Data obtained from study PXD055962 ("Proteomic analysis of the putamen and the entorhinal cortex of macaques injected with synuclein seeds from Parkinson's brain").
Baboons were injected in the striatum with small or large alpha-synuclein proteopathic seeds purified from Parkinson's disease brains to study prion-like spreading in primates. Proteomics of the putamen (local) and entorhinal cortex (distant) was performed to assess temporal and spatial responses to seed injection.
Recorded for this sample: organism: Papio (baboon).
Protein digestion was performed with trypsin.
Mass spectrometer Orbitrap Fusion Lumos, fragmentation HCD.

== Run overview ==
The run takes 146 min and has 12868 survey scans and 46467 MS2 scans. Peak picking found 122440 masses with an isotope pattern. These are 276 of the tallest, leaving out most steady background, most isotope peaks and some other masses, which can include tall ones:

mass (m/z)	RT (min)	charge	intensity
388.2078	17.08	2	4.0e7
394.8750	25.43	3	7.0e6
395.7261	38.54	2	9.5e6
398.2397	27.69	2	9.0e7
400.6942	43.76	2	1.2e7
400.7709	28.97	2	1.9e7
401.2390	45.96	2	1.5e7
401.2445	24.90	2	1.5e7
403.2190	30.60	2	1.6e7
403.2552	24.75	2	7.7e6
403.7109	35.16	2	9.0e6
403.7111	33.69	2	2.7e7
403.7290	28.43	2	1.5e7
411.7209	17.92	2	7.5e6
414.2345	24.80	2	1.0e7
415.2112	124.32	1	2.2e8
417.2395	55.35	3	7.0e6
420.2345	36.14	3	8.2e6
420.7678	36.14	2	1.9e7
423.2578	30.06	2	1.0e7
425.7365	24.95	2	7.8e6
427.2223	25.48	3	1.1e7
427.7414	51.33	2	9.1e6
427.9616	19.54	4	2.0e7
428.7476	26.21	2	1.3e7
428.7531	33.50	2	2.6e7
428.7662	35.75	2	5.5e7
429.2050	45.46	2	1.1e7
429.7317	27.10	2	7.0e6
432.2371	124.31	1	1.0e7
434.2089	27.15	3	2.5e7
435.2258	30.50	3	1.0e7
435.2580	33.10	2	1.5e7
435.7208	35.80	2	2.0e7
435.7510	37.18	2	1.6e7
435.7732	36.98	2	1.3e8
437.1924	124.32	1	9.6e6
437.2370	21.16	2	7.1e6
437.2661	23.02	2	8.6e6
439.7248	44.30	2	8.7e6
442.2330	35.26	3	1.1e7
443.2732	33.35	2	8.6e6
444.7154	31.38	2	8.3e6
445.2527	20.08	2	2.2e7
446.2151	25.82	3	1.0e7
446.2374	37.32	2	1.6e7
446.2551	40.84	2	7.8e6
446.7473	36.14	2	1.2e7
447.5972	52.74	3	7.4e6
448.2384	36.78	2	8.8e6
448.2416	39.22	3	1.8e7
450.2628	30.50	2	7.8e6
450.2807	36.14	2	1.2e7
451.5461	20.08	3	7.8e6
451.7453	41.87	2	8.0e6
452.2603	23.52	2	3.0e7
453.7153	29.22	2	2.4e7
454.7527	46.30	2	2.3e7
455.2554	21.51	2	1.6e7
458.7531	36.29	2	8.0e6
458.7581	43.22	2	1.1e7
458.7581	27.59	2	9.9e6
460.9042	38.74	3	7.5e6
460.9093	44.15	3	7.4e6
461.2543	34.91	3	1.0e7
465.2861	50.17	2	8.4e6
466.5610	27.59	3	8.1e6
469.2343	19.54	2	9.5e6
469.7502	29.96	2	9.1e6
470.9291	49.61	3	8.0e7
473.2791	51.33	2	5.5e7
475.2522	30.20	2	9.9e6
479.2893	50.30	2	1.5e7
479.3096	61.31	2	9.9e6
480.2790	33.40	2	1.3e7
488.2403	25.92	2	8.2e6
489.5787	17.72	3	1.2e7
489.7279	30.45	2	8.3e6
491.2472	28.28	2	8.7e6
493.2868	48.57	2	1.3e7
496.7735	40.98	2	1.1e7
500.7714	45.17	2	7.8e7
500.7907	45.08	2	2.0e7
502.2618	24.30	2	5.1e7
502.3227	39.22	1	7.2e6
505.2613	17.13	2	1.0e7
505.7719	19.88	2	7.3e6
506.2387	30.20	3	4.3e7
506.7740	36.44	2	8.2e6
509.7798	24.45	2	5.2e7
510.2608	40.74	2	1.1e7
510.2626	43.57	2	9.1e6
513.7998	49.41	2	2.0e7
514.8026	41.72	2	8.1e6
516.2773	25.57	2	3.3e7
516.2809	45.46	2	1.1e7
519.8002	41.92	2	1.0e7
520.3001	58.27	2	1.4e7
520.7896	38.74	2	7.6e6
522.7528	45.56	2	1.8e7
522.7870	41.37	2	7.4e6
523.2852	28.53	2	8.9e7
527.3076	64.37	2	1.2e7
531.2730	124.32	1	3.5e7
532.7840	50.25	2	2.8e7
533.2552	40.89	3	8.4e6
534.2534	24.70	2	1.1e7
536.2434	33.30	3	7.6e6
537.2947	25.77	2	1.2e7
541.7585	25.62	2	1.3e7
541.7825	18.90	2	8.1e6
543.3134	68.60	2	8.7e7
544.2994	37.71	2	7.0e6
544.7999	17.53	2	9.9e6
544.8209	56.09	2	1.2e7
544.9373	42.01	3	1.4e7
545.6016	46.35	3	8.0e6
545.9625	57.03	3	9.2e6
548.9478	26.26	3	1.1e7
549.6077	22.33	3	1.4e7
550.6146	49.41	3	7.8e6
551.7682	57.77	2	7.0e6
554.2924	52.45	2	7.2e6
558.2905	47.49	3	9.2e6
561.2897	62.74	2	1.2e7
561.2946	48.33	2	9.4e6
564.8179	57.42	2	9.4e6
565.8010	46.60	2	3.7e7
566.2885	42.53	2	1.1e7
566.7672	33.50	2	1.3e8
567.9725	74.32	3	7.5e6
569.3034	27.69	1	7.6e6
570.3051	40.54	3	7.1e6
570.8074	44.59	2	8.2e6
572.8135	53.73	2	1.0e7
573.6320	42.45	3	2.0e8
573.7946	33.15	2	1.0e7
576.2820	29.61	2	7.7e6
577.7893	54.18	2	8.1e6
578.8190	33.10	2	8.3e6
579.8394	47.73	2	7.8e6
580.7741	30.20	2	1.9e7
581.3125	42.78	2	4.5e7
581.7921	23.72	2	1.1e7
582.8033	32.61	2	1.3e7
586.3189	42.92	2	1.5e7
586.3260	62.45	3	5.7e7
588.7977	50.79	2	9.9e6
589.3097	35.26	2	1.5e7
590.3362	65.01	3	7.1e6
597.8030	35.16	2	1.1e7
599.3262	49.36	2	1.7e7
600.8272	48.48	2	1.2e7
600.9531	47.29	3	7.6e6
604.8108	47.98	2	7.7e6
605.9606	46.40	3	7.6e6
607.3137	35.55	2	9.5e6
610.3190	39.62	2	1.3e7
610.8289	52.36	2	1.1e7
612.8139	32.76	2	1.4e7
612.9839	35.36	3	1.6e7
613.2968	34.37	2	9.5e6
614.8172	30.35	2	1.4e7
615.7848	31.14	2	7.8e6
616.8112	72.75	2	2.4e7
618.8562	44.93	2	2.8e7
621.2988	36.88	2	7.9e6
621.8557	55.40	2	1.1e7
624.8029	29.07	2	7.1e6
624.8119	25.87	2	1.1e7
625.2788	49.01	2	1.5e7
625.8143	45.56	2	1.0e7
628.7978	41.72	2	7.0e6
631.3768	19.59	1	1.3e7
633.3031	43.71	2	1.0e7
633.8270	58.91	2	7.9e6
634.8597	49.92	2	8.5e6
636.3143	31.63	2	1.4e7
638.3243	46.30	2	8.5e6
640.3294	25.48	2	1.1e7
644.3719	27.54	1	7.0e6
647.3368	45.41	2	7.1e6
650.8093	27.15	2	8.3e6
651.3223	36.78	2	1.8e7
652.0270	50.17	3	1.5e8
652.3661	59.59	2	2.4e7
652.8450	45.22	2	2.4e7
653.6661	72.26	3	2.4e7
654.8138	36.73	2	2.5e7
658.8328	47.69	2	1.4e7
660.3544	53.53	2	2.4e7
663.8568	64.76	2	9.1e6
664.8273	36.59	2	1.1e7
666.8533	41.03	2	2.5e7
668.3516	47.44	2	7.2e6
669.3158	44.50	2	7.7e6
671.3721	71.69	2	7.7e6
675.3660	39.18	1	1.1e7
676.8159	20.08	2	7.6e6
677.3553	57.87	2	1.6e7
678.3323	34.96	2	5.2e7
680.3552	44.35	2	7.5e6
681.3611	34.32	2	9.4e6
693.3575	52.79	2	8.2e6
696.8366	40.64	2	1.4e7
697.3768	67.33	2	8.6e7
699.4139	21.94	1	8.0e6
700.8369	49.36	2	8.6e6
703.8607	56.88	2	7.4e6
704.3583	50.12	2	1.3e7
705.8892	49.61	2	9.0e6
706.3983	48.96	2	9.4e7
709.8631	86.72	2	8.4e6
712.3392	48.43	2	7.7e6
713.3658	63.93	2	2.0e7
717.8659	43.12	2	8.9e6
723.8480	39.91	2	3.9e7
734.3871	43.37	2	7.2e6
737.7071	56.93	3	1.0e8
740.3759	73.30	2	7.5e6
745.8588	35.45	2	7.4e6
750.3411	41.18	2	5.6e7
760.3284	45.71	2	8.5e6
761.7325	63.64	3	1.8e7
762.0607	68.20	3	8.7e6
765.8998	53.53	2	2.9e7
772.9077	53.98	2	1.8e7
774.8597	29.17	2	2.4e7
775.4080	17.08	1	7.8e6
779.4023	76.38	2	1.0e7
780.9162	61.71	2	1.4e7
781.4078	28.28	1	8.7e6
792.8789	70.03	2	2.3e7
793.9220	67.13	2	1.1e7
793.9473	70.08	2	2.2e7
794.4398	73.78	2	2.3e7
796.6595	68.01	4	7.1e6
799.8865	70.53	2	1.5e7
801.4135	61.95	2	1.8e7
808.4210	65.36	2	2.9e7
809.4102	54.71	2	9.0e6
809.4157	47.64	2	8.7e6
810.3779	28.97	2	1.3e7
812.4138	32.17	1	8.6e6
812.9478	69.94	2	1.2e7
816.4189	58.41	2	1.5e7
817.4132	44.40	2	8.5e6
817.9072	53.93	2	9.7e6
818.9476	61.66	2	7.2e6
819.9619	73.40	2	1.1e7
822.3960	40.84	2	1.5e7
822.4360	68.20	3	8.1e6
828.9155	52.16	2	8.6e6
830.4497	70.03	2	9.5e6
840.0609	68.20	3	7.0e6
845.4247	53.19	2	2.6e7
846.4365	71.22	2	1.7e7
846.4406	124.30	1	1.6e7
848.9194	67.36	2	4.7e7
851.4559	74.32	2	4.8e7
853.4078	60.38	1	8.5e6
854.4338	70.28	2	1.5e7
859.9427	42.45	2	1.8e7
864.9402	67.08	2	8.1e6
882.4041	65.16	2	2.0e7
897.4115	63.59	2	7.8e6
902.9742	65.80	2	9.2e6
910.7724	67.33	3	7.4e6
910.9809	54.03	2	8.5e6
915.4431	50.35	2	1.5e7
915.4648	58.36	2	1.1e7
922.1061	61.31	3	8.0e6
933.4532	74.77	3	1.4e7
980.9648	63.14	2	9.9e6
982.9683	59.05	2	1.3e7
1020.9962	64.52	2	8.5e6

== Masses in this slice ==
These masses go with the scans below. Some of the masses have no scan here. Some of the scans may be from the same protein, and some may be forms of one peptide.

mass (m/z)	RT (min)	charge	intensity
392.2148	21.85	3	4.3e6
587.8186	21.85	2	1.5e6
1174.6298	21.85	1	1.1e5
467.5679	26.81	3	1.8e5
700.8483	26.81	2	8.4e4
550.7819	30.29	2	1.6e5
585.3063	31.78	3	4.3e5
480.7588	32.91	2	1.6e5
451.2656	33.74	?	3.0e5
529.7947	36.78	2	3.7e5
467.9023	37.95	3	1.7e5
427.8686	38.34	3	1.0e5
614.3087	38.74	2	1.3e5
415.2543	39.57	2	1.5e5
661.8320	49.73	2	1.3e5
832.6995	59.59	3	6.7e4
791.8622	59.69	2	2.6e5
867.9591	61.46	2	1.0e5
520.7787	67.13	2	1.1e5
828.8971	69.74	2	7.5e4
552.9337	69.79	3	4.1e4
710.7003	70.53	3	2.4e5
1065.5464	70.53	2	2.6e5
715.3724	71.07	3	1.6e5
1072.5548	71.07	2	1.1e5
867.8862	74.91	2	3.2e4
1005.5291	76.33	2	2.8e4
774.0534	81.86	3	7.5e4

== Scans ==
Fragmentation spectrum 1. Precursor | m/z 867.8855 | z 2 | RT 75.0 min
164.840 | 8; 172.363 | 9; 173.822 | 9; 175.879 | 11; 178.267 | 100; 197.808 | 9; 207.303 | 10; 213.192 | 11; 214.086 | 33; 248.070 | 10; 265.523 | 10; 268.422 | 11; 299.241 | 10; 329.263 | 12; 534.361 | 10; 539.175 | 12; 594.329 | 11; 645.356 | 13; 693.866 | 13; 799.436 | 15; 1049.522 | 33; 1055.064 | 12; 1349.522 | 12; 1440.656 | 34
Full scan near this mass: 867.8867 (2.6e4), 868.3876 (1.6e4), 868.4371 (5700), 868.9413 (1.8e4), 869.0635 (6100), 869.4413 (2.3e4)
Peptide: FM[Oxidation]DEFFEQVEEIR (very likely)
Protein: Syntaxin-1B (STX1B, A0A096NHX1, Papio anubis)
Annotation: 539.18: b(4); 645.36: y(5); 1049.52: y(8); 1440.66: y(11)

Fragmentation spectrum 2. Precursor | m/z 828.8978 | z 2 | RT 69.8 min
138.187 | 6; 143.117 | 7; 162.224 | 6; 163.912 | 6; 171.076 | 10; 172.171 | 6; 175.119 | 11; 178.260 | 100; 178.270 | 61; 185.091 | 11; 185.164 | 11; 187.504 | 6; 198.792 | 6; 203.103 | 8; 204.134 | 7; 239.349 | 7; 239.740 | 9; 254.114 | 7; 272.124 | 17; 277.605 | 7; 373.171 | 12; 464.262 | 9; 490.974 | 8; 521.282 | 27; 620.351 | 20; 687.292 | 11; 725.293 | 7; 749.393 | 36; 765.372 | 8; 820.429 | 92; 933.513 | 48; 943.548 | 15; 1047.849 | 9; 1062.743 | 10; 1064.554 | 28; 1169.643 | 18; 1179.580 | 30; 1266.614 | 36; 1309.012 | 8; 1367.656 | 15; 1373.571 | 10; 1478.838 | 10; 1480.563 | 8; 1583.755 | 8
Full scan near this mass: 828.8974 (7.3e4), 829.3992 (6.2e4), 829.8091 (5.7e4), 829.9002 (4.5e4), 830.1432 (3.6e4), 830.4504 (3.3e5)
Peptide: STTTSDMIAEVGAAFR (near certain)
Protein: ATP-dependent (S)-NAD(P)H-hydrate dehydratase (CARKD, A0A096NPN6, Papio anubis)
Annotation: 171.08: b(2)-H2O; 175.12: y(1); 185.09: int(TT-H2O); 203.10: int(TT); 272.12: b(3)-H2O; 373.17: b(4)-H2O; 464.26: y(4); 521.28: y(5); 620.35: y(6); 749.39: y(7); 820.43: y(8); 933.51: y(9); 1064.55: y(10); 1179.58: y(11); 1266.61: y(12); 1367.66: y(13)

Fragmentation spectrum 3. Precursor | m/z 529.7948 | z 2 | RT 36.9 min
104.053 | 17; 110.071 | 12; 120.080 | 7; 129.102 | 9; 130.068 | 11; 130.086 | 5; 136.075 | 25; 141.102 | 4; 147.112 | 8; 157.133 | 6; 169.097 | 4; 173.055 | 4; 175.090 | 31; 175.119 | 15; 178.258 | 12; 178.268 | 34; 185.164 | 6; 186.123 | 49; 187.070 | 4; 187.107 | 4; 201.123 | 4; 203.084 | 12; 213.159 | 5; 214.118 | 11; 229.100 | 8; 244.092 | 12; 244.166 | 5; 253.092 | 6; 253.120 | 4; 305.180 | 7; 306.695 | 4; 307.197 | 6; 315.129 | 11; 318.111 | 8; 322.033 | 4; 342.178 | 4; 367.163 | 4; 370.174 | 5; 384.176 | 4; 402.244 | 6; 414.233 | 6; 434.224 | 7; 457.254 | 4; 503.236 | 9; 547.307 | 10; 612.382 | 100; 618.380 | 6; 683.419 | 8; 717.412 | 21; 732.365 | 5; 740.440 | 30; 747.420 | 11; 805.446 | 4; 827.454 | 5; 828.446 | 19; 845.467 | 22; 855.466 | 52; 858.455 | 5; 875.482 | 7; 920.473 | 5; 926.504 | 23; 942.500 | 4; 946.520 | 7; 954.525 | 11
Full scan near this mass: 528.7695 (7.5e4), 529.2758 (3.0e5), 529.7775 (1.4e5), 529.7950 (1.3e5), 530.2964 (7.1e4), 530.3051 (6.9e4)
Peptide: NVQGILEASK (near certain)
Protein: ATP-dependent (S)-NAD(P)H-hydrate dehydratase (CARKD, A0A096NPN6, Papio anubis)
Annotation: 129.10: y(1)-H2O; 130.09: y(1)-NH3; 147.11: y(1); 186.12: a(2); 214.12: b(2); 305.18: y(3); 342.18: b(3); 414.23: y(8)-H2O++; 434.22: y(4); 547.31: y(5); 717.41: y(7); 827.45: y(8)-H2O; 828.45: y(8)-NH3; 845.47: y(8)
Another precursor seems to contribute: MADGAPLAGVR, 2+, precursor 529.28. Ions: 175.12: y(1); 203.08: b(2); 318.11: b(3); 402.24: y(4); 612.38: y(6); 683.42: y(7); 740.44: y(8); 855.47: y(9); 926.50: y(10)

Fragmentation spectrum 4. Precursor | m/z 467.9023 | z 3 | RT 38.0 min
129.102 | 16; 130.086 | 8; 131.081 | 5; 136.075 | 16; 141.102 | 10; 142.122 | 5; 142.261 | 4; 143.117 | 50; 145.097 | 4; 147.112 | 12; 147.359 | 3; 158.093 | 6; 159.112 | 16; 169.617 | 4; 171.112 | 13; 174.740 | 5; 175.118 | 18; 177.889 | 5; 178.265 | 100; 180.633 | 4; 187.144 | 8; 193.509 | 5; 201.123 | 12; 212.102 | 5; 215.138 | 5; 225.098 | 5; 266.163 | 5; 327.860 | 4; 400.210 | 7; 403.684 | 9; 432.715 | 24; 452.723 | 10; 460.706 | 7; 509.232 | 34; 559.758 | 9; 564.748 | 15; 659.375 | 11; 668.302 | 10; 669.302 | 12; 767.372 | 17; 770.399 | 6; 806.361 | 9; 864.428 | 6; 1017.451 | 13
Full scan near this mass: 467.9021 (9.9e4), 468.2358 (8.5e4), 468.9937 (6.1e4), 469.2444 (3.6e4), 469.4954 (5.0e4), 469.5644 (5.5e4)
Peptide: AVLTPNHMEFSR (near certain)
Protein: ATP-dependent (S)-NAD(P)H-hydrate dehydratase (CARKD, A0A096NPN6, Papio anubis)
Annotation: 143.12: a(2); 158.09: y(1)-NH3; 171.11: b(2); 175.12: y(1); 403.68: y(6)++; 460.71: y(7)++; 509.23: y(8)++; 559.76: y(9)++; 669.30: y(5); 806.36: y(6); 1017.45: y(8)

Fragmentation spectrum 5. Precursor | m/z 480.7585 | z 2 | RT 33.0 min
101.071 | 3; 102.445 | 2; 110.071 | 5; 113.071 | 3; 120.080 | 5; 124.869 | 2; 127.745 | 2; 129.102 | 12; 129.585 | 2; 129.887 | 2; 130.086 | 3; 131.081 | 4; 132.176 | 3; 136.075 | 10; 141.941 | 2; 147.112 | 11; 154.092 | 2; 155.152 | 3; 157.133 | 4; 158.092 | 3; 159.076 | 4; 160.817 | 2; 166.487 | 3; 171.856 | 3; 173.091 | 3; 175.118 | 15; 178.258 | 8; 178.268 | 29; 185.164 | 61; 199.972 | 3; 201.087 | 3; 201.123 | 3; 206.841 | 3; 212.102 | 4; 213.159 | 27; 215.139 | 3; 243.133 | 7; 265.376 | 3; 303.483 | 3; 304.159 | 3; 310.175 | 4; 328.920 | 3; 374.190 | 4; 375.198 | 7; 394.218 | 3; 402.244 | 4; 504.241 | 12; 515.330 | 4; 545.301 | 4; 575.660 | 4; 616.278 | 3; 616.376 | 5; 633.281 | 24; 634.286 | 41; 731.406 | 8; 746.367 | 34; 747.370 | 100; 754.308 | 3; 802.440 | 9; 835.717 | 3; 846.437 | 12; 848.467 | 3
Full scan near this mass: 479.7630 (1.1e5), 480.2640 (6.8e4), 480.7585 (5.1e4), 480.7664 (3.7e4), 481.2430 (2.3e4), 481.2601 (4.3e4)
Peptide: KAKEEAER (very likely)
Protein: Unconventional myosin-VIIa (MYO7A, A0A2I3MCK3, Papio anubis)
Annotation: 158.09: y(1)-NH3; 175.12: y(1); 304.16: y(2); 375.20: y(3); 504.24: y(4); 633.28: y(5)

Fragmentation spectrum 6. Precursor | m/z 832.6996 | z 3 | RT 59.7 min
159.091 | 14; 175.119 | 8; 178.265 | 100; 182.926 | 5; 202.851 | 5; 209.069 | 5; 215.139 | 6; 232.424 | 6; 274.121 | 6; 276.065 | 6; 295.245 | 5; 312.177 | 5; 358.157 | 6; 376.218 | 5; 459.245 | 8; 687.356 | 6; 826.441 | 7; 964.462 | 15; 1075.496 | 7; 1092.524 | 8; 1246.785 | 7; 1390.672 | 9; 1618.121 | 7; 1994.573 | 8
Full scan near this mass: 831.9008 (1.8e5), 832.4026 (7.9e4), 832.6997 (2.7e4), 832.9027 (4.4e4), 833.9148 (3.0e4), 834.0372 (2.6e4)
Peptide: FPNQNQTNNC[Carbamidomethyl]WQNYLDFHR (very likely)
Protein: Cytochrome c oxidase subunit (COX6B1, A0A2I3N420, Papio anubis)
Annotation: 159.09: imm(W); 175.12: y(1); 312.18: y(2); 459.25: y(3); 687.36: y(5); 964.46: y(7); 1075.50: y(8)-NH3; 1092.52: y(8)

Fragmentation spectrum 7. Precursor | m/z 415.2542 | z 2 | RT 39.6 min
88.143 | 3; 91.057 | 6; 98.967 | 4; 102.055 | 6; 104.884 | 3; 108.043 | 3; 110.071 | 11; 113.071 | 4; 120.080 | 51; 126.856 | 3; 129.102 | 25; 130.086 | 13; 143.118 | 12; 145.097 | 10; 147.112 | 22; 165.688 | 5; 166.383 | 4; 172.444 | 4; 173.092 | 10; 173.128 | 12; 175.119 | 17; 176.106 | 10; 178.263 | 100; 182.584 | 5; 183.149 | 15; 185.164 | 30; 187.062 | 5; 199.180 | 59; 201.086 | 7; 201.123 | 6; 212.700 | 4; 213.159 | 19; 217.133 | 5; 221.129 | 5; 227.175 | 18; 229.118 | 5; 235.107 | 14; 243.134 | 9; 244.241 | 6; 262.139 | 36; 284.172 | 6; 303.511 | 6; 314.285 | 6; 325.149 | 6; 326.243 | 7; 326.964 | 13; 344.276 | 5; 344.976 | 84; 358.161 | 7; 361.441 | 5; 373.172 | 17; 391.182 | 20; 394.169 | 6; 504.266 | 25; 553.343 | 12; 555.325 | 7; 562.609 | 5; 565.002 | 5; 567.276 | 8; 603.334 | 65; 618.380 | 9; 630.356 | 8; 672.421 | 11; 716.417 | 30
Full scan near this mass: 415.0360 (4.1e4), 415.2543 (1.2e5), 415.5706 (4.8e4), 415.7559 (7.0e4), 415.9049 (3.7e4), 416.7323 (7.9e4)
Peptide: ILVLEDK (near certain)
Protein: Galectin (CLC, A0A8I5NT19, Papio anubis)
Annotation: 102.06: imm(E); 129.10: y(1)-H2O; 130.09: y(1)-NH3; 147.11: y(1); 199.18: a(2); 227.18: b(2); 262.14: y(2); 326.24: b(3); 358.16: int(LED); 373.17: y(3)-H2O; 391.18: y(3); 504.27: y(4); 603.33: y(5); 716.42: y(6)

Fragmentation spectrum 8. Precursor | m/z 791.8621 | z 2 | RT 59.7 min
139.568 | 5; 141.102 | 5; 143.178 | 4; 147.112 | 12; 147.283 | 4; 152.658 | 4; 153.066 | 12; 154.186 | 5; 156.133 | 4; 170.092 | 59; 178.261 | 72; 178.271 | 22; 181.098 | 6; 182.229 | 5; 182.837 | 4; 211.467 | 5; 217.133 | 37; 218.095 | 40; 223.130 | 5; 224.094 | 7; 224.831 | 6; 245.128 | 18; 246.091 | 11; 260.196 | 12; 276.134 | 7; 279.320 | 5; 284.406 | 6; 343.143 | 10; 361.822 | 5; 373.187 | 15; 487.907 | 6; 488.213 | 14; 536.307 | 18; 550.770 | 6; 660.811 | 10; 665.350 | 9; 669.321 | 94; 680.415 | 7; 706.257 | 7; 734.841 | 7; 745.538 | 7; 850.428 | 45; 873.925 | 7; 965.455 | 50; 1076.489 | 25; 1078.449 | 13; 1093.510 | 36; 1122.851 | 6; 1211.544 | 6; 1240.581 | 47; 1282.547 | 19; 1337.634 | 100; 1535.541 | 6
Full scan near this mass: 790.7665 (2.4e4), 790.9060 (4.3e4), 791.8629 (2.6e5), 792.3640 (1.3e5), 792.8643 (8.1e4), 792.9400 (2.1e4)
Peptide: NMPFQDGQEFELK (near certain)
Protein: Galectin (CLC, A0A8I5NT19, Papio anubis)
Annotation: 147.11: y(1); 217.13: int(PF-CO); 218.10: a(2); 245.13: int(PF); 246.09: b(2); 260.20: y(2); 276.13: int(FQ); 343.14: b(3); 373.19: int(PFQ); 488.21: int(PFQD); 536.31: y(4); 660.81: y(11)-NH3++; 665.35: y(5); 669.32: y(11)++; 734.84: y(12)++; 850.43: y(7); 965.46: y(8); 1076.49: y(9)-NH3; 1093.51: y(9); 1240.58: y(10); 1337.63: y(11)

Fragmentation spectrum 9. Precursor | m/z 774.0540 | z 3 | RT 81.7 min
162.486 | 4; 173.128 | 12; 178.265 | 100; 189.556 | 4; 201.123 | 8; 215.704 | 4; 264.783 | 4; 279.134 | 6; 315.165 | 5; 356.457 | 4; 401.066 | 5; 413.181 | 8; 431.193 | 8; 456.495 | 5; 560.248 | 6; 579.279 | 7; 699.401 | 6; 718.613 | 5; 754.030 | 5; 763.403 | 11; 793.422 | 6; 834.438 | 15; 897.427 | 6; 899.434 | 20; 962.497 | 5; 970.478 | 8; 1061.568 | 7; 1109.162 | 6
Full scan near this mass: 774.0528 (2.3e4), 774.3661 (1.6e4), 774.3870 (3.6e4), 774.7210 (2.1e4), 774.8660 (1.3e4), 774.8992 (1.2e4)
Peptide: unassigned

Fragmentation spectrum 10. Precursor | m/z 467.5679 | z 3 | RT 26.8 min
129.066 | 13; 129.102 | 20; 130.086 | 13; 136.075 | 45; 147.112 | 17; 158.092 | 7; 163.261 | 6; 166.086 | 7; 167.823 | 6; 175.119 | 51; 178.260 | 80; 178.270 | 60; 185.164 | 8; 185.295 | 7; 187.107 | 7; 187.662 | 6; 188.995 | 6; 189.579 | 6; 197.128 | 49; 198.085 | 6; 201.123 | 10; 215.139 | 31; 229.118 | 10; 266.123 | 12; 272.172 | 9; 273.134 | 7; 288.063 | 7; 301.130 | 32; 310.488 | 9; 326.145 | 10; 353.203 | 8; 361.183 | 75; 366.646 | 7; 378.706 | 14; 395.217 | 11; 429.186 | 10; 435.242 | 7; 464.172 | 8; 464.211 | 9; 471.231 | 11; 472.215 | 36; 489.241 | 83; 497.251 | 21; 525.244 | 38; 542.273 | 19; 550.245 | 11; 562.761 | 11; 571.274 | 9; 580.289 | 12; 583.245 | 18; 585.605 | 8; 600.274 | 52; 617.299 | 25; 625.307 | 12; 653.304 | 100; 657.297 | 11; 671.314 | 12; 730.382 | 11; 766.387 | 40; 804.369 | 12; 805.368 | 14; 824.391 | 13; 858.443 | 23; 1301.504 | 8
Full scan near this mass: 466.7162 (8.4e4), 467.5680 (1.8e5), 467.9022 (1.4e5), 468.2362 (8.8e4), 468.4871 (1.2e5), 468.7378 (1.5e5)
Peptide: ELYHQLQQGER (near certain)
Protein: Plectin (PLEC, A0A8I5N612, Papio anubis)
Annotation: 136.08: imm(Y); 158.09: y(1)-NH3; 175.12: y(1); 215.14: a(2); 266.12: int(HQ); 273.13: int(YH-CO); 301.13: int(YH); 361.18: y(3); 429.19: int(YHQ); 471.23: y(4)-H2O; 472.22: y(4)-NH3; 489.24: y(4); 525.24: b(4)-H2O; 542.27: int(LYHQ); 571.27: y(9)-NH3++; 600.27: y(5)-NH3; 617.30: y(5); 653.30: b(5)-H2O; 671.31: b(5); 730.38: y(6); 766.39: b(6)-H2O; 858.44: y(7)

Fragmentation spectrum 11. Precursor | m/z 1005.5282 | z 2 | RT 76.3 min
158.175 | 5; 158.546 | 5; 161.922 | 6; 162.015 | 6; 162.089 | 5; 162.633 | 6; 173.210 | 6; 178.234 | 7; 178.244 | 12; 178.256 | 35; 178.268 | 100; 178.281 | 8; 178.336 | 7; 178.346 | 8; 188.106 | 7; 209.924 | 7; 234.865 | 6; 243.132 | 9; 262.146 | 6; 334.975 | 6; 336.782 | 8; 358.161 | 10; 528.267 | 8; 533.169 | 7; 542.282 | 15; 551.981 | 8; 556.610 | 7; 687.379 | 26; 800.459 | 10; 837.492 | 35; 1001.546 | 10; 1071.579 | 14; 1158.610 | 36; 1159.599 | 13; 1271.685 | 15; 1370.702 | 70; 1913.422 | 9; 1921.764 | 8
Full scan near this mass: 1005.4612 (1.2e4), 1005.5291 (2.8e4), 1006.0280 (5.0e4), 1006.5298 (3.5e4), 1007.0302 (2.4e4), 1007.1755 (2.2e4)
Peptide: FLEFTTLSAAELPASSAVR (very likely)
Protein: Raftlin, lipid raft linker 1 (RFTN1, A0A096NFD9, Papio anubis)
Annotation: 687.38: y(7); 800.46: y(8); 1071.58: y(11); 1158.61: y(12); 1271.69: y(13)

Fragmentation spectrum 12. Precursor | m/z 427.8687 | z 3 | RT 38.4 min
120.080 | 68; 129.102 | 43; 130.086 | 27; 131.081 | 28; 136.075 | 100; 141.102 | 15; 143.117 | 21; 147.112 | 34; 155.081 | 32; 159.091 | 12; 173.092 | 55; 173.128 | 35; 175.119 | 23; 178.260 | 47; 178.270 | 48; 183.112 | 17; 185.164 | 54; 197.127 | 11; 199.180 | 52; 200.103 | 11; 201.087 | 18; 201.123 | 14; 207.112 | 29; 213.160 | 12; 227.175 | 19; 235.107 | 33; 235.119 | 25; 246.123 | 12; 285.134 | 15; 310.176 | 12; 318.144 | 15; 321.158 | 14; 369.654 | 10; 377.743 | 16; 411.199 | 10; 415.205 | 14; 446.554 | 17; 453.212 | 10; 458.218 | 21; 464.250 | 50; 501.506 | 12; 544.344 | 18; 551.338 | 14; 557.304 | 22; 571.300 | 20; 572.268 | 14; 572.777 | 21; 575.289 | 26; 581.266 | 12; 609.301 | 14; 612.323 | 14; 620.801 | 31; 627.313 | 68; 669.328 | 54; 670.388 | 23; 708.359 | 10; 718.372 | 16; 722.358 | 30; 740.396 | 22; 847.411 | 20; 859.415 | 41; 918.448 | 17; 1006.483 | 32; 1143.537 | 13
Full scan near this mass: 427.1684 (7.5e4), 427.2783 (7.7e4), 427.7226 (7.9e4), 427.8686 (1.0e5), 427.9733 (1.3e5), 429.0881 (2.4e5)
Peptide: AEYAEFLHC[Propionamide]K (very likely)
Protein: Dynamin-3 (DNM3, A0A096MZS3, Papio anubis)
Annotation: 120.08: imm(F); 129.10: y(1)-H2O; 130.09: y(1)-NH3; 136.08: imm(Y); 147.11: y(1); 173.09: a(2); 201.09: b(2); 321.16: y(2); 415.21: y(6)-H2O++; 458.22: y(3); 571.30: y(4); 718.37: y(5); 847.41: y(6); 918.45: y(7)

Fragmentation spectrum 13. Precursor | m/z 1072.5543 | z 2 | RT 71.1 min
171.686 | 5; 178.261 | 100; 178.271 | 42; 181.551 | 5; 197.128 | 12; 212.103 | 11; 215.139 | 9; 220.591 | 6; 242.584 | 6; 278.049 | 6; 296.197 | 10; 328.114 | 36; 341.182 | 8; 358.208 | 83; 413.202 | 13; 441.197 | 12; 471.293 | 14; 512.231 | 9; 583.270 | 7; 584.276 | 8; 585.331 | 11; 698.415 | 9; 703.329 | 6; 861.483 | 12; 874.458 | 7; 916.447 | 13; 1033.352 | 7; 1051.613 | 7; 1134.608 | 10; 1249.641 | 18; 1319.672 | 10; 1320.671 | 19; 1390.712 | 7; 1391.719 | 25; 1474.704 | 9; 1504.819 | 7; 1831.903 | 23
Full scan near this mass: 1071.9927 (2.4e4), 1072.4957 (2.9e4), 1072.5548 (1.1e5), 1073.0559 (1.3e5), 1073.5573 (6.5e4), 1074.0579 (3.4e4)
Peptide: LTVPDDIAANC[Propionamide]VYLNIPNK (likely)
Protein: Uncharacterized protein (A0A2I3LYP1, Papio anubis), if the peptide is right
Annotation: 197.13: b(2)-H2O; 215.14: b(2); 296.20: b(3)-H2O; 328.11: int(PDD); 341.18: y(3)-NH3; 358.21: y(3); 413.20: int(TVPD); 441.20: int(PDDI); 471.29: y(4); 512.23: int(PDDIA); 583.27: int(PDDIAA); 585.33: y(5); 698.42: y(6); 861.48: y(7); 1134.61: y(9); 1319.67: y(11); 1390.71: y(12)

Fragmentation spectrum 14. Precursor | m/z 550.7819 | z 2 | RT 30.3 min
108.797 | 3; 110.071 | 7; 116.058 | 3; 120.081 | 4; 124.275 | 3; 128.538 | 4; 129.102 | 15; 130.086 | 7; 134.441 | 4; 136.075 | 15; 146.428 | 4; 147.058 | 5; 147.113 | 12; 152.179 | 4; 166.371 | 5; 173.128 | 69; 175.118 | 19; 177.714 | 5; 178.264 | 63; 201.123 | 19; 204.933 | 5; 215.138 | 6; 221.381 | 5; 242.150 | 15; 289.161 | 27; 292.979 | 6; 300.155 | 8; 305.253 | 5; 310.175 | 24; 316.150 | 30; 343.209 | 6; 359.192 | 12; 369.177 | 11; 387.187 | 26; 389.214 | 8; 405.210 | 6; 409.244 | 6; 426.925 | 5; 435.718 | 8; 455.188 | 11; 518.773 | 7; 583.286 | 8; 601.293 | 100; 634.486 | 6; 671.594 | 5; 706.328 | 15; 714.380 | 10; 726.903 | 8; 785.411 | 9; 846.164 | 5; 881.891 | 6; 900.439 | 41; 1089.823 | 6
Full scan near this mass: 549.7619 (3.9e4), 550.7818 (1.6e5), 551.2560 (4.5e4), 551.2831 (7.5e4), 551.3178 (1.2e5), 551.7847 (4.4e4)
Peptide: SIDAIPDNQK (near certain)
Protein: CapZ beta (A0A2I3N7J9, Papio anubis)
Annotation: 129.10: y(1)-H2O; 130.09: y(1)-NH3; 147.11: y(1); 173.13: a(2); 201.12: b(2); 300.16: int(IDA); 316.15: b(3); 359.19: a(4); 369.18: b(4)-H2O; 387.19: b(4); 389.21: y(3); 455.19: int(PDNQ); 583.29: y(5)-H2O; 601.29: y(5); 714.38: y(6); 785.41: y(7); 900.44: y(8)

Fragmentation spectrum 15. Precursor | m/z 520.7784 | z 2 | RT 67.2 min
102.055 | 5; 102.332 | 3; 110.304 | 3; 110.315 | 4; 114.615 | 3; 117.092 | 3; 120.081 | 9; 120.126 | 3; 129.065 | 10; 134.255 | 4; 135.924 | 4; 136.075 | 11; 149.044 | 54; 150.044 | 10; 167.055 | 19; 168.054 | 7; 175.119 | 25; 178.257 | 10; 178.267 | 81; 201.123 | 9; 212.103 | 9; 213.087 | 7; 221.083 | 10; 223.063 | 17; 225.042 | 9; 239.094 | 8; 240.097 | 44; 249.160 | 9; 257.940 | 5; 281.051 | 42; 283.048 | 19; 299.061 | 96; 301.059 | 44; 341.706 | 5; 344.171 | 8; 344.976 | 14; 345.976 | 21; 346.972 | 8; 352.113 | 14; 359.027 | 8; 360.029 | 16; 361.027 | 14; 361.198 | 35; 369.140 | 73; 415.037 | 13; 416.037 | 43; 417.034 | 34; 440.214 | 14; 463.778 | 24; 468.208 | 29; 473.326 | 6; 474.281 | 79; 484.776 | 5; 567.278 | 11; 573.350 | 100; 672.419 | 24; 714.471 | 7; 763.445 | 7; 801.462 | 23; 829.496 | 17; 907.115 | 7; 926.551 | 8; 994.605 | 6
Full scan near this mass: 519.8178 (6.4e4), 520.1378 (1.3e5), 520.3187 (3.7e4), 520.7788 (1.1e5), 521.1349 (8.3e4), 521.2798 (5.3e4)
Peptide: [Gln->pyro-Glu]-QQEVVLWR (near certain)
Protein: VPS26 retromer complex component B (VPS26B, A0A096N4Y0, Papio anubis)
Annotation: 102.06: imm(E); 175.12: y(1); 212.10: a(2); 240.10: b(2); 344.17: y(2)-NH3; 352.11: b(3)-NH3; 361.20: y(2); 369.14: b(3); 440.21: a(4); 468.21: b(4); 474.28: y(3); 567.28: b(5); 573.35: y(4); 672.42: y(5); 801.46: y(6)

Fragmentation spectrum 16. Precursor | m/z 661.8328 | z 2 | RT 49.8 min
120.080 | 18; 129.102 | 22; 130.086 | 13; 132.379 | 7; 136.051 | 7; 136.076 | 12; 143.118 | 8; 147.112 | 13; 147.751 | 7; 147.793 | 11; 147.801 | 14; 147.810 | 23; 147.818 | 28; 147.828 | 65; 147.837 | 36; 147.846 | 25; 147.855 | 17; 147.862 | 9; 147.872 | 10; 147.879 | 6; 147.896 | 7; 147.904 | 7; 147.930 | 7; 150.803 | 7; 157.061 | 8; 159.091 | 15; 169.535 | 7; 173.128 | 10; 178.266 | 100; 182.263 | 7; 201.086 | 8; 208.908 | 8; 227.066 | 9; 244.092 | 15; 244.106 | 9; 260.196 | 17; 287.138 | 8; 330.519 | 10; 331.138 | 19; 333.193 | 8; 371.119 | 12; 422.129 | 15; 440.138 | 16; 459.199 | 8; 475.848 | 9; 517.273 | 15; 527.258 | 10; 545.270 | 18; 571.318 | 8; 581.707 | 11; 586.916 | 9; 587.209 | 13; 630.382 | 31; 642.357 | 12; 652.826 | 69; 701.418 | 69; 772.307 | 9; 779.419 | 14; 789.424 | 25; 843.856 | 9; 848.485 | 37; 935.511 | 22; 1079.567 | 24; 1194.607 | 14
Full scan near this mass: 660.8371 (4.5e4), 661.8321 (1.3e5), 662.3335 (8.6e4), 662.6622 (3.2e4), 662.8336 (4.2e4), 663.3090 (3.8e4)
Peptide: QDGSSFALEQLK (near certain)
Protein: 3-hydroxyisobutyryl-CoA hydrolase (HIBCH, A0A8I5R046, Papio anubis)
Annotation: 120.08: imm(F); 129.10: y(1)-H2O; 130.09: y(1)-NH3; 147.11: y(1); 227.07: b(2)-NH3; 244.09: b(2); 260.20: y(2); 371.12: b(4)-NH3; 630.38: y(5); 652.83: prec-H2O++; 701.42: y(6); 848.49: y(7); 935.51: y(8); 1079.57: y(10); 1194.61: y(11)

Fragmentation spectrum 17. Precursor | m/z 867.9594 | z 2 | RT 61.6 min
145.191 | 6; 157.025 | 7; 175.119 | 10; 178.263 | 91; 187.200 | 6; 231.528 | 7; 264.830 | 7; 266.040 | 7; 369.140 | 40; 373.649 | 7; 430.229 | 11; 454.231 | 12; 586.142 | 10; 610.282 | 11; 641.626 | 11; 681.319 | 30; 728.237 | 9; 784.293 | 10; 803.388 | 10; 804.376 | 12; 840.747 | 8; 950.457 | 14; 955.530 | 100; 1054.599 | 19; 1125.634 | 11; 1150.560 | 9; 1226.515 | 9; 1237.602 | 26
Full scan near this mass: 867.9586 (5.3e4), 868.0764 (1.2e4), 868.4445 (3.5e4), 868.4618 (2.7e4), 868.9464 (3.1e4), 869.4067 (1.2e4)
Peptide: [Gln->pyro-Glu]-QEQIQAVPLANSQAVR (very likely)
Protein: Plectin (PLEC, A0A8I5N612, Papio anubis)
Annotation: 175.12: y(1); 369.14: b(3); 610.28: b(5); 681.32: b(6); 955.53: y(9); 1054.60: y(10); 1125.63: y(11)
Another precursor seems to contribute: LGNTISSLFGGGTTPDAK, 2+, precursor 868.45. Ions: 430.23: y(4); 803.39: y(9); 950.46: y(10); 1237.60: y(13)

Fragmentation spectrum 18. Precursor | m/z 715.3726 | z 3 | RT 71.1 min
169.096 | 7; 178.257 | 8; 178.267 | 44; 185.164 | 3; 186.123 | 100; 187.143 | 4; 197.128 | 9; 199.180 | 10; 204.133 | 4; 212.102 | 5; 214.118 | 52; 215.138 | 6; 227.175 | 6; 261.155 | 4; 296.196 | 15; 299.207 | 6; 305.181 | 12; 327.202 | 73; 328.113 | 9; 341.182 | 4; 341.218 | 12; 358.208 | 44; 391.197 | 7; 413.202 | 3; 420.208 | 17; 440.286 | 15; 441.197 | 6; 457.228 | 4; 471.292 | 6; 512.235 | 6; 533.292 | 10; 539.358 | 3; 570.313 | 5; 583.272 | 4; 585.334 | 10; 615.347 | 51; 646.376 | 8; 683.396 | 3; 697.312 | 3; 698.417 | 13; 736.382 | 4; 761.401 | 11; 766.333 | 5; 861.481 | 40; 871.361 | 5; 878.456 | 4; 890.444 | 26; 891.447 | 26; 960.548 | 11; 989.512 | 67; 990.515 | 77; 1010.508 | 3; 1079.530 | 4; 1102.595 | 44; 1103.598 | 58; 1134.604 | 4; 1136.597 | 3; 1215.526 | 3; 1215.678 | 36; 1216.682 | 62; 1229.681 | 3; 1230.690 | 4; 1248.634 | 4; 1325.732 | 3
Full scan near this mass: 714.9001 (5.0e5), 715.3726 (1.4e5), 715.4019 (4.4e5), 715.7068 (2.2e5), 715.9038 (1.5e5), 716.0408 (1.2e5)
Peptide: LTVPDDIAANC[Propionamide]VYLNIPNK (very likely)
Protein: Uncharacterized protein (A0A2I3LYP1, Papio anubis)
Annotation: 187.14: a(2); 197.13: b(2)-H2O; 215.14: b(2); 261.16: y(2); 296.20: b(3)-H2O; 341.18: y(3)-NH3; 358.21: y(3); 471.29: y(4); 585.33: y(5); 698.42: y(6); 736.38: b(7)-H2O; 861.48: y(7); 878.46: b(9)-H2O; 960.55: y(8); 1010.51: b(10); 1134.60: y(9); 1248.63: y(10)

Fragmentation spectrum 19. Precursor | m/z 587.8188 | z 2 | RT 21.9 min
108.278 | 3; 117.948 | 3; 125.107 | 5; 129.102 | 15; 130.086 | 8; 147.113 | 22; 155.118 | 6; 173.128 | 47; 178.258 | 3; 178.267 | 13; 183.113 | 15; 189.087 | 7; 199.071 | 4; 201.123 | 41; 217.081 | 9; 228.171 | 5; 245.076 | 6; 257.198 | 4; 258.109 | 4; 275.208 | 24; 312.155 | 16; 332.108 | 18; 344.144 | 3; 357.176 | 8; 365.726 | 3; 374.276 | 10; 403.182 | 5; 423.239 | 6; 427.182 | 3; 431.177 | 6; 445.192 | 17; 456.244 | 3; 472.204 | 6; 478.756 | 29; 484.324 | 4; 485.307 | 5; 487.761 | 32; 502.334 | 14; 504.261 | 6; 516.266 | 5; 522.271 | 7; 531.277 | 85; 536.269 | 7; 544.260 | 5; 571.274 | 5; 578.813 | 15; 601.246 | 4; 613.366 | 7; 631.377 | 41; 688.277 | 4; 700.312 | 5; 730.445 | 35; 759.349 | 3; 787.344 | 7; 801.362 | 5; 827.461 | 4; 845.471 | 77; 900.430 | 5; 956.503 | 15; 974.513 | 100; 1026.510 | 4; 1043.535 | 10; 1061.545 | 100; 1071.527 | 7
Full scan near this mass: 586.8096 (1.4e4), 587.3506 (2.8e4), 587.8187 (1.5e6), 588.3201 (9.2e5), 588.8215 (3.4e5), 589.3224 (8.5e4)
Peptide: LSEDVEQVKK (near certain)
Protein: Syntaxin-1B (STX1B, A0A096NHX1, Papio anubis)
Annotation: 129.10: y(1)-H2O; 130.09: y(1)-NH3; 147.11: y(1); 173.13: a(2); 183.11: b(2)-H2O; 189.09: int(SE-CO); 199.07: int(SE-H2O); 201.12: b(2); 217.08: int(SE); 228.17: int(VK); 245.08: int(ED); 257.20: y(2)-H2O; 258.11: int(EQ); 275.21: y(2); 312.16: b(3)-H2O; 332.11: int(SED); 344.14: int(EDV); 357.18: int(VEQ); 365.73: y(6)++; 374.28: y(3); 423.24: y(7)++; 427.18: b(4)-H2O; 431.18: int(SEDV); 445.19: b(4); 456.24: int(VEQV); 472.20: int(DVEQ); 478.76: y(8)-H2O++; 484.32: y(4)-H2O; 485.31: y(4)-NH3; 487.76: y(8)++; 502.33: y(4); 516.27: a(5); 522.27: y(9)-H2O++; 531.28: y(9)++; 544.26: b(5); 578.81: prec-H2O++; 613.37: y(5)-H2O; 631.38: y(5); 730.45: y(6); 801.36: b(7); 827.46: y(7)-H2O; 845.47: y(7); 900.43: b(8); 956.50: y(8)-H2O; 974.51: y(8); 1043.54: y(9)-H2O; 1061.55: y(9)

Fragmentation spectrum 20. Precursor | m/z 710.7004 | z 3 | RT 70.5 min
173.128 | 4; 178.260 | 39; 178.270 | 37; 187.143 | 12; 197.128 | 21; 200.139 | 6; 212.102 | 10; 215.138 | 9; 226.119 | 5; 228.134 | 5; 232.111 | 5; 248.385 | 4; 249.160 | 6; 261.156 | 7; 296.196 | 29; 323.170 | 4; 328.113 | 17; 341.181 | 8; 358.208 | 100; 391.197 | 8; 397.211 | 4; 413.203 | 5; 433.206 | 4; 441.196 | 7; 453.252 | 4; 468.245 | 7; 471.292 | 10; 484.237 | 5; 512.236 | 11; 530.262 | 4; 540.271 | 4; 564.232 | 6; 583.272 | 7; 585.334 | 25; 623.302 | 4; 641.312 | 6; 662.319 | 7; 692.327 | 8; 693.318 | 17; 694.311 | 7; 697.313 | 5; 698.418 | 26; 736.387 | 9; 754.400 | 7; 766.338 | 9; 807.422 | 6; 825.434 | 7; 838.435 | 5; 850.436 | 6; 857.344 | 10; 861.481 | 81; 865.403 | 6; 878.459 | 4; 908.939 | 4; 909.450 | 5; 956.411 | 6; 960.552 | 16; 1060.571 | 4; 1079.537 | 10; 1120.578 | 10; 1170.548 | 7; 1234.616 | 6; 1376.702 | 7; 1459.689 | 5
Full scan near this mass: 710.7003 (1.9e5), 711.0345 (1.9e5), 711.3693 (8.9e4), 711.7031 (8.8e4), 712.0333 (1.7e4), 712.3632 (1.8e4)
Relative to scan 18, this peptide measures about 14.02 Da lighter. The peaks in common include that scan's b(2), y(2), y(3), y(4), y(5), y(6), y(7) and y(8). Shifted by that mass: that scan's y(9) to 1120.58, y(10) to 1234.62.
Peptide: LTVPDDIAANC[Carbamidomethyl]VYLNIPNK (near certain)
Protein: Uncharacterized protein (A0A2I3LYP1, Papio anubis)
Annotation: 187.14: a(2); 197.13: b(2)-H2O; 200.14: int(LN-CO); 212.10: int(PN); 215.14: b(2); 228.13: int(LN); 261.16: y(2); 296.20: b(3)-H2O; 328.11: int(PDD); 341.18: y(3)-NH3; 358.21: y(3); 391.20: int(YLN); 413.20: int(TVPD); 441.20: int(PDDI); 471.29: y(4); 512.24: int(PDDIA); 583.27: int(PDDIAA); 585.33: y(5); 623.30: b(6)-H2O; 641.31: b(6); 698.42: y(6); 736.39: b(7)-H2O; 754.40: b(7); 807.42: b(8)-H2O; 825.43: b(8); 861.48: y(7); 878.46: b(9)-H2O; 908.94: y(16)++; 960.55: y(8); 1120.58: y(9); 1170.55: b(11); 1234.62: y(10); 1376.70: y(12)

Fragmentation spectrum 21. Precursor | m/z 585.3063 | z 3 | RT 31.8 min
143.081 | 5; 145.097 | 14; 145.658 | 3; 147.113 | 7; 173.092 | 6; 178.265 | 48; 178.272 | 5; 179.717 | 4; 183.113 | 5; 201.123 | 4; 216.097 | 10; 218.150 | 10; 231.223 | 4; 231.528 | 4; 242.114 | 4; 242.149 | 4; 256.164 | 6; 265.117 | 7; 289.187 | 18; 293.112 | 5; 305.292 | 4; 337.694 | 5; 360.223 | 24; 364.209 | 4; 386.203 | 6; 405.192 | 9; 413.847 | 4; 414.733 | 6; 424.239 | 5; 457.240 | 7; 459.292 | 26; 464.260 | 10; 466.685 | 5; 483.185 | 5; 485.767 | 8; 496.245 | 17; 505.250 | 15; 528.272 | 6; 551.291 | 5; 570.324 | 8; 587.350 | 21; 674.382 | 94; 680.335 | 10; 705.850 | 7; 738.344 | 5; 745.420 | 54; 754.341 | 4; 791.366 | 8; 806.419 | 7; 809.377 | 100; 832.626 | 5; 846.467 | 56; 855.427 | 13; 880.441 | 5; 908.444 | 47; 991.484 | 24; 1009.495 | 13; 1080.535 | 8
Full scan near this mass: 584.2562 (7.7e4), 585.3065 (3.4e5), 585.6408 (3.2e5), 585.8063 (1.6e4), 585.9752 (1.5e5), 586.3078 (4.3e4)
Peptide: AALAHSEEVTASQVAAAK (near certain)
Protein: Plectin (PLEC, A0A8I5N612, Papio anubis)
Annotation: 143.08: b(2); 145.10: y(3)++; 147.11: y(1); 173.09: int(TA); 201.12: y(2)-NH3; 216.10: int(SQ); 218.15: y(2); 242.15: int(VAA); 256.16: b(3); 289.19: y(3); 337.69: y(7)++; 360.22: y(4); 364.21: y(8)-H2O++; 386.20: int(ASQV); 405.19: b(8)++; 414.73: y(9)-H2O++; 459.29: y(5); 464.26: b(5); 483.19: int(HSEE); 496.25: b(10)-H2O++; 505.25: b(10)++; 551.29: b(6); 570.32: y(6)-NH3; 587.35: y(6); 674.38: y(7); 680.34: b(7); 705.85: y(14)-NH3++; 745.42: y(8); 791.37: b(8)-H2O; 806.42: y(16)++; 809.38: b(8); 846.47: y(9); 908.44: b(9); 991.48: b(10)-H2O; 1009.50: b(10); 1080.54: b(11)

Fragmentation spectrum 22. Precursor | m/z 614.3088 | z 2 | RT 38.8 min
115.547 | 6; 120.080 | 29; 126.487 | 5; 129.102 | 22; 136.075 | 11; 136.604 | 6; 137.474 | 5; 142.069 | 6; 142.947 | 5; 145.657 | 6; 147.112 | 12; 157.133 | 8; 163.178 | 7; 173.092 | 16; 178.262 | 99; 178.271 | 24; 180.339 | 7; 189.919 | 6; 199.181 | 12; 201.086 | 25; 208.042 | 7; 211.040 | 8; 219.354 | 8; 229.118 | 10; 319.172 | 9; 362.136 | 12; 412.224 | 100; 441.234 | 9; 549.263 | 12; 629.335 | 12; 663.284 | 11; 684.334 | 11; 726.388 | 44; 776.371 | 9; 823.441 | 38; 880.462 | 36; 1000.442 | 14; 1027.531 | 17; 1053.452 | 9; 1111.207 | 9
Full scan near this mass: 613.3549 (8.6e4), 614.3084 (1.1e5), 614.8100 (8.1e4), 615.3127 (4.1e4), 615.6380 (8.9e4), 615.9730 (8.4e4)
Peptide: AEFGPPGPGVGSR (near certain)
Protein: Aminopeptidase B (RNPEP, A0A2I3LXU4, Papio anubis)
Annotation: 120.08: imm(F); 173.09: a(2); 201.09: b(2); 319.17: y(3); 412.22: y(9)++; 629.34: y(7); 726.39: y(8); 823.44: y(9); 880.46: y(10); 1027.53: y(11)

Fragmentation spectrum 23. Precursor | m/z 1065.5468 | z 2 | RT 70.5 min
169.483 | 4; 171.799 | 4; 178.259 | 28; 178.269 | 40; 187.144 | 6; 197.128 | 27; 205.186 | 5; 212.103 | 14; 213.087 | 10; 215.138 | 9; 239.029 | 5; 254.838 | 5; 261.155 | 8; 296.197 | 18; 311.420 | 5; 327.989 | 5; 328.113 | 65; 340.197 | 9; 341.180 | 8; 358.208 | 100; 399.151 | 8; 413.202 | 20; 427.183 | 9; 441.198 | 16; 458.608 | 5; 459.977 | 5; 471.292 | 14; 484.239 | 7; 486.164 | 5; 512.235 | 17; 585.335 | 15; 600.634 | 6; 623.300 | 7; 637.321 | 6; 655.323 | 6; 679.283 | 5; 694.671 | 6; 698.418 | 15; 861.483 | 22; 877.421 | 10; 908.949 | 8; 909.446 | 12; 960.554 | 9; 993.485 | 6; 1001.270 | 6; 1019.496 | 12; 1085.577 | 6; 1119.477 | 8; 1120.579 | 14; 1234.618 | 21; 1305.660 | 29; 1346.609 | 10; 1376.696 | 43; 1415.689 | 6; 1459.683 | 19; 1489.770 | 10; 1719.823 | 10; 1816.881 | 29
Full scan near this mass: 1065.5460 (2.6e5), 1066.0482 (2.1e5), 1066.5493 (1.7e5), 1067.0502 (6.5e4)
The same neutral mass as scan 20, at another charge and at about the same time. Shared peaks include that scan's y(5), y(6), y(7), y(8), y(9), y(10), y(12) and y(16)++.
Peptide: LTVPDDIAANC[Carbamidomethyl]VYLNIPNK (near certain)
Protein: Uncharacterized protein (A0A2I3LYP1, Papio anubis)
Annotation: 187.14: a(2); 197.13: b(2)-H2O; 212.10: int(PN); 213.09: int(PD); 215.14: b(2); 261.16: y(2); 296.20: b(3)-H2O; 328.11: int(PDD); 340.20: y(3)-H2O; 341.18: y(3)-NH3; 358.21: y(3); 413.20: int(TVPD); 427.18: int(VPDD); 441.20: int(PDDI); 471.29: y(4); 512.24: int(PDDIA); 585.34: y(5); 623.30: b(6)-H2O; 698.42: y(6); 861.48: y(7); 908.95: y(16)++; 909.45: y(16)++ isotope; 960.55: y(8); 993.49: b(10)-NH3; 1120.58: y(9); 1234.62: y(10); 1305.66: y(11); 1376.70: y(12); 1489.77: y(13); 1719.82: y(15); 1816.88: y(16)

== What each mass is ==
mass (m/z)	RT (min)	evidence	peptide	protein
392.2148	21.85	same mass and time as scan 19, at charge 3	LSEDVEQVKK	STX1B
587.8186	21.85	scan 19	LSEDVEQVKK	STX1B
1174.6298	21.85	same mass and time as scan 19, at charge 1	LSEDVEQVKK	STX1B
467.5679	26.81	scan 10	ELYHQLQQGER	PLEC
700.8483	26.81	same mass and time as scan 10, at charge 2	ELYHQLQQGER	PLEC
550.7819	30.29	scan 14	SIDAIPDNQK	CapZ beta (A0A2I3N7J9)
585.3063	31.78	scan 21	AALAHSEEVTASQVAAAK	PLEC
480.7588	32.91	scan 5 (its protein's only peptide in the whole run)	KAKEEAER	MYO7A (rests on one peptide)
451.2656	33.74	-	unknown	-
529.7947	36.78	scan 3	NVQGILEASK	CARKD
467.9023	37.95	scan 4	AVLTPNHMEFSR	CARKD
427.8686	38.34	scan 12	AEYAEFLHC[Propionamide]K	DNM3
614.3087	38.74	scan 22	AEFGPPGPGVGSR	RNPEP
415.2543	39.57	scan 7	ILVLEDK	CLC
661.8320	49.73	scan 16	QDGSSFALEQLK	HIBCH
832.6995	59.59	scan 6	FPNQNQTNNC[Carbamidomethyl]WQNYLDFHR	COX6B1
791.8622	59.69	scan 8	NMPFQDGQEFELK	CLC
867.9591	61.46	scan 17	[Gln->pyro-Glu]-QEQIQAVPLANSQAVR	PLEC
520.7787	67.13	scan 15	[Gln->pyro-Glu]-QQEVVLWR	VPS26B
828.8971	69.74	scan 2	STTTSDMIAEVGAAFR	CARKD
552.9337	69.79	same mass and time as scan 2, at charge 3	STTTSDMIAEVGAAFR	CARKD
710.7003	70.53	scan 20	LTVPDDIAANC[Carbamidomethyl]VYLNIPNK	Uncharacterized protein (A0A2I3LYP1)
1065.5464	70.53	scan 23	LTVPDDIAANC[Carbamidomethyl]VYLNIPNK	Uncharacterized protein (A0A2I3LYP1)
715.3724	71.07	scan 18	LTVPDDIAANC[Propionamide]VYLNIPNK	Uncharacterized protein (A0A2I3LYP1)
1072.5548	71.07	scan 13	LTVPDDIAANC[Propionamide]VYLNIPNK (uncertain)	Uncharacterized protein (A0A2I3LYP1), if the peptide is right
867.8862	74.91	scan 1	FM[Oxidation]DEFFEQVEEIR	STX1B
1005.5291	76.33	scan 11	FLEFTTLSAAELPASSAVR	RFTN1
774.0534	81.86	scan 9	unknown	-

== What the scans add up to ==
- Scans 1 and 19: 2 peptides of Syntaxin-1B (STX1B, A0A096NHX1, Papio anubis). These scans cover residues 28-40 and 46-55 of its 288 residues.
- Scans 2, 3 and 4: 3 peptides of ATP-dependent (S)-NAD(P)H-hydrate dehydratase (CARKD, A0A096NPN6, Papio anubis). These scans cover residues 145-154, 183-194 and 309-324 of its 329 residues.
- Scans 7 and 8: 2 peptides of Galectin (CLC, A0A8I5NT19, Papio anubis). These scans cover residues 80-99 of its 139 residues.
- Scans 10, 17 and 21: 3 peptides of Plectin (PLEC, A0A8I5N612, Papio anubis). These scans cover residues 1349-1364, 2726-2743 and 3114-3124 of its 4666 residues.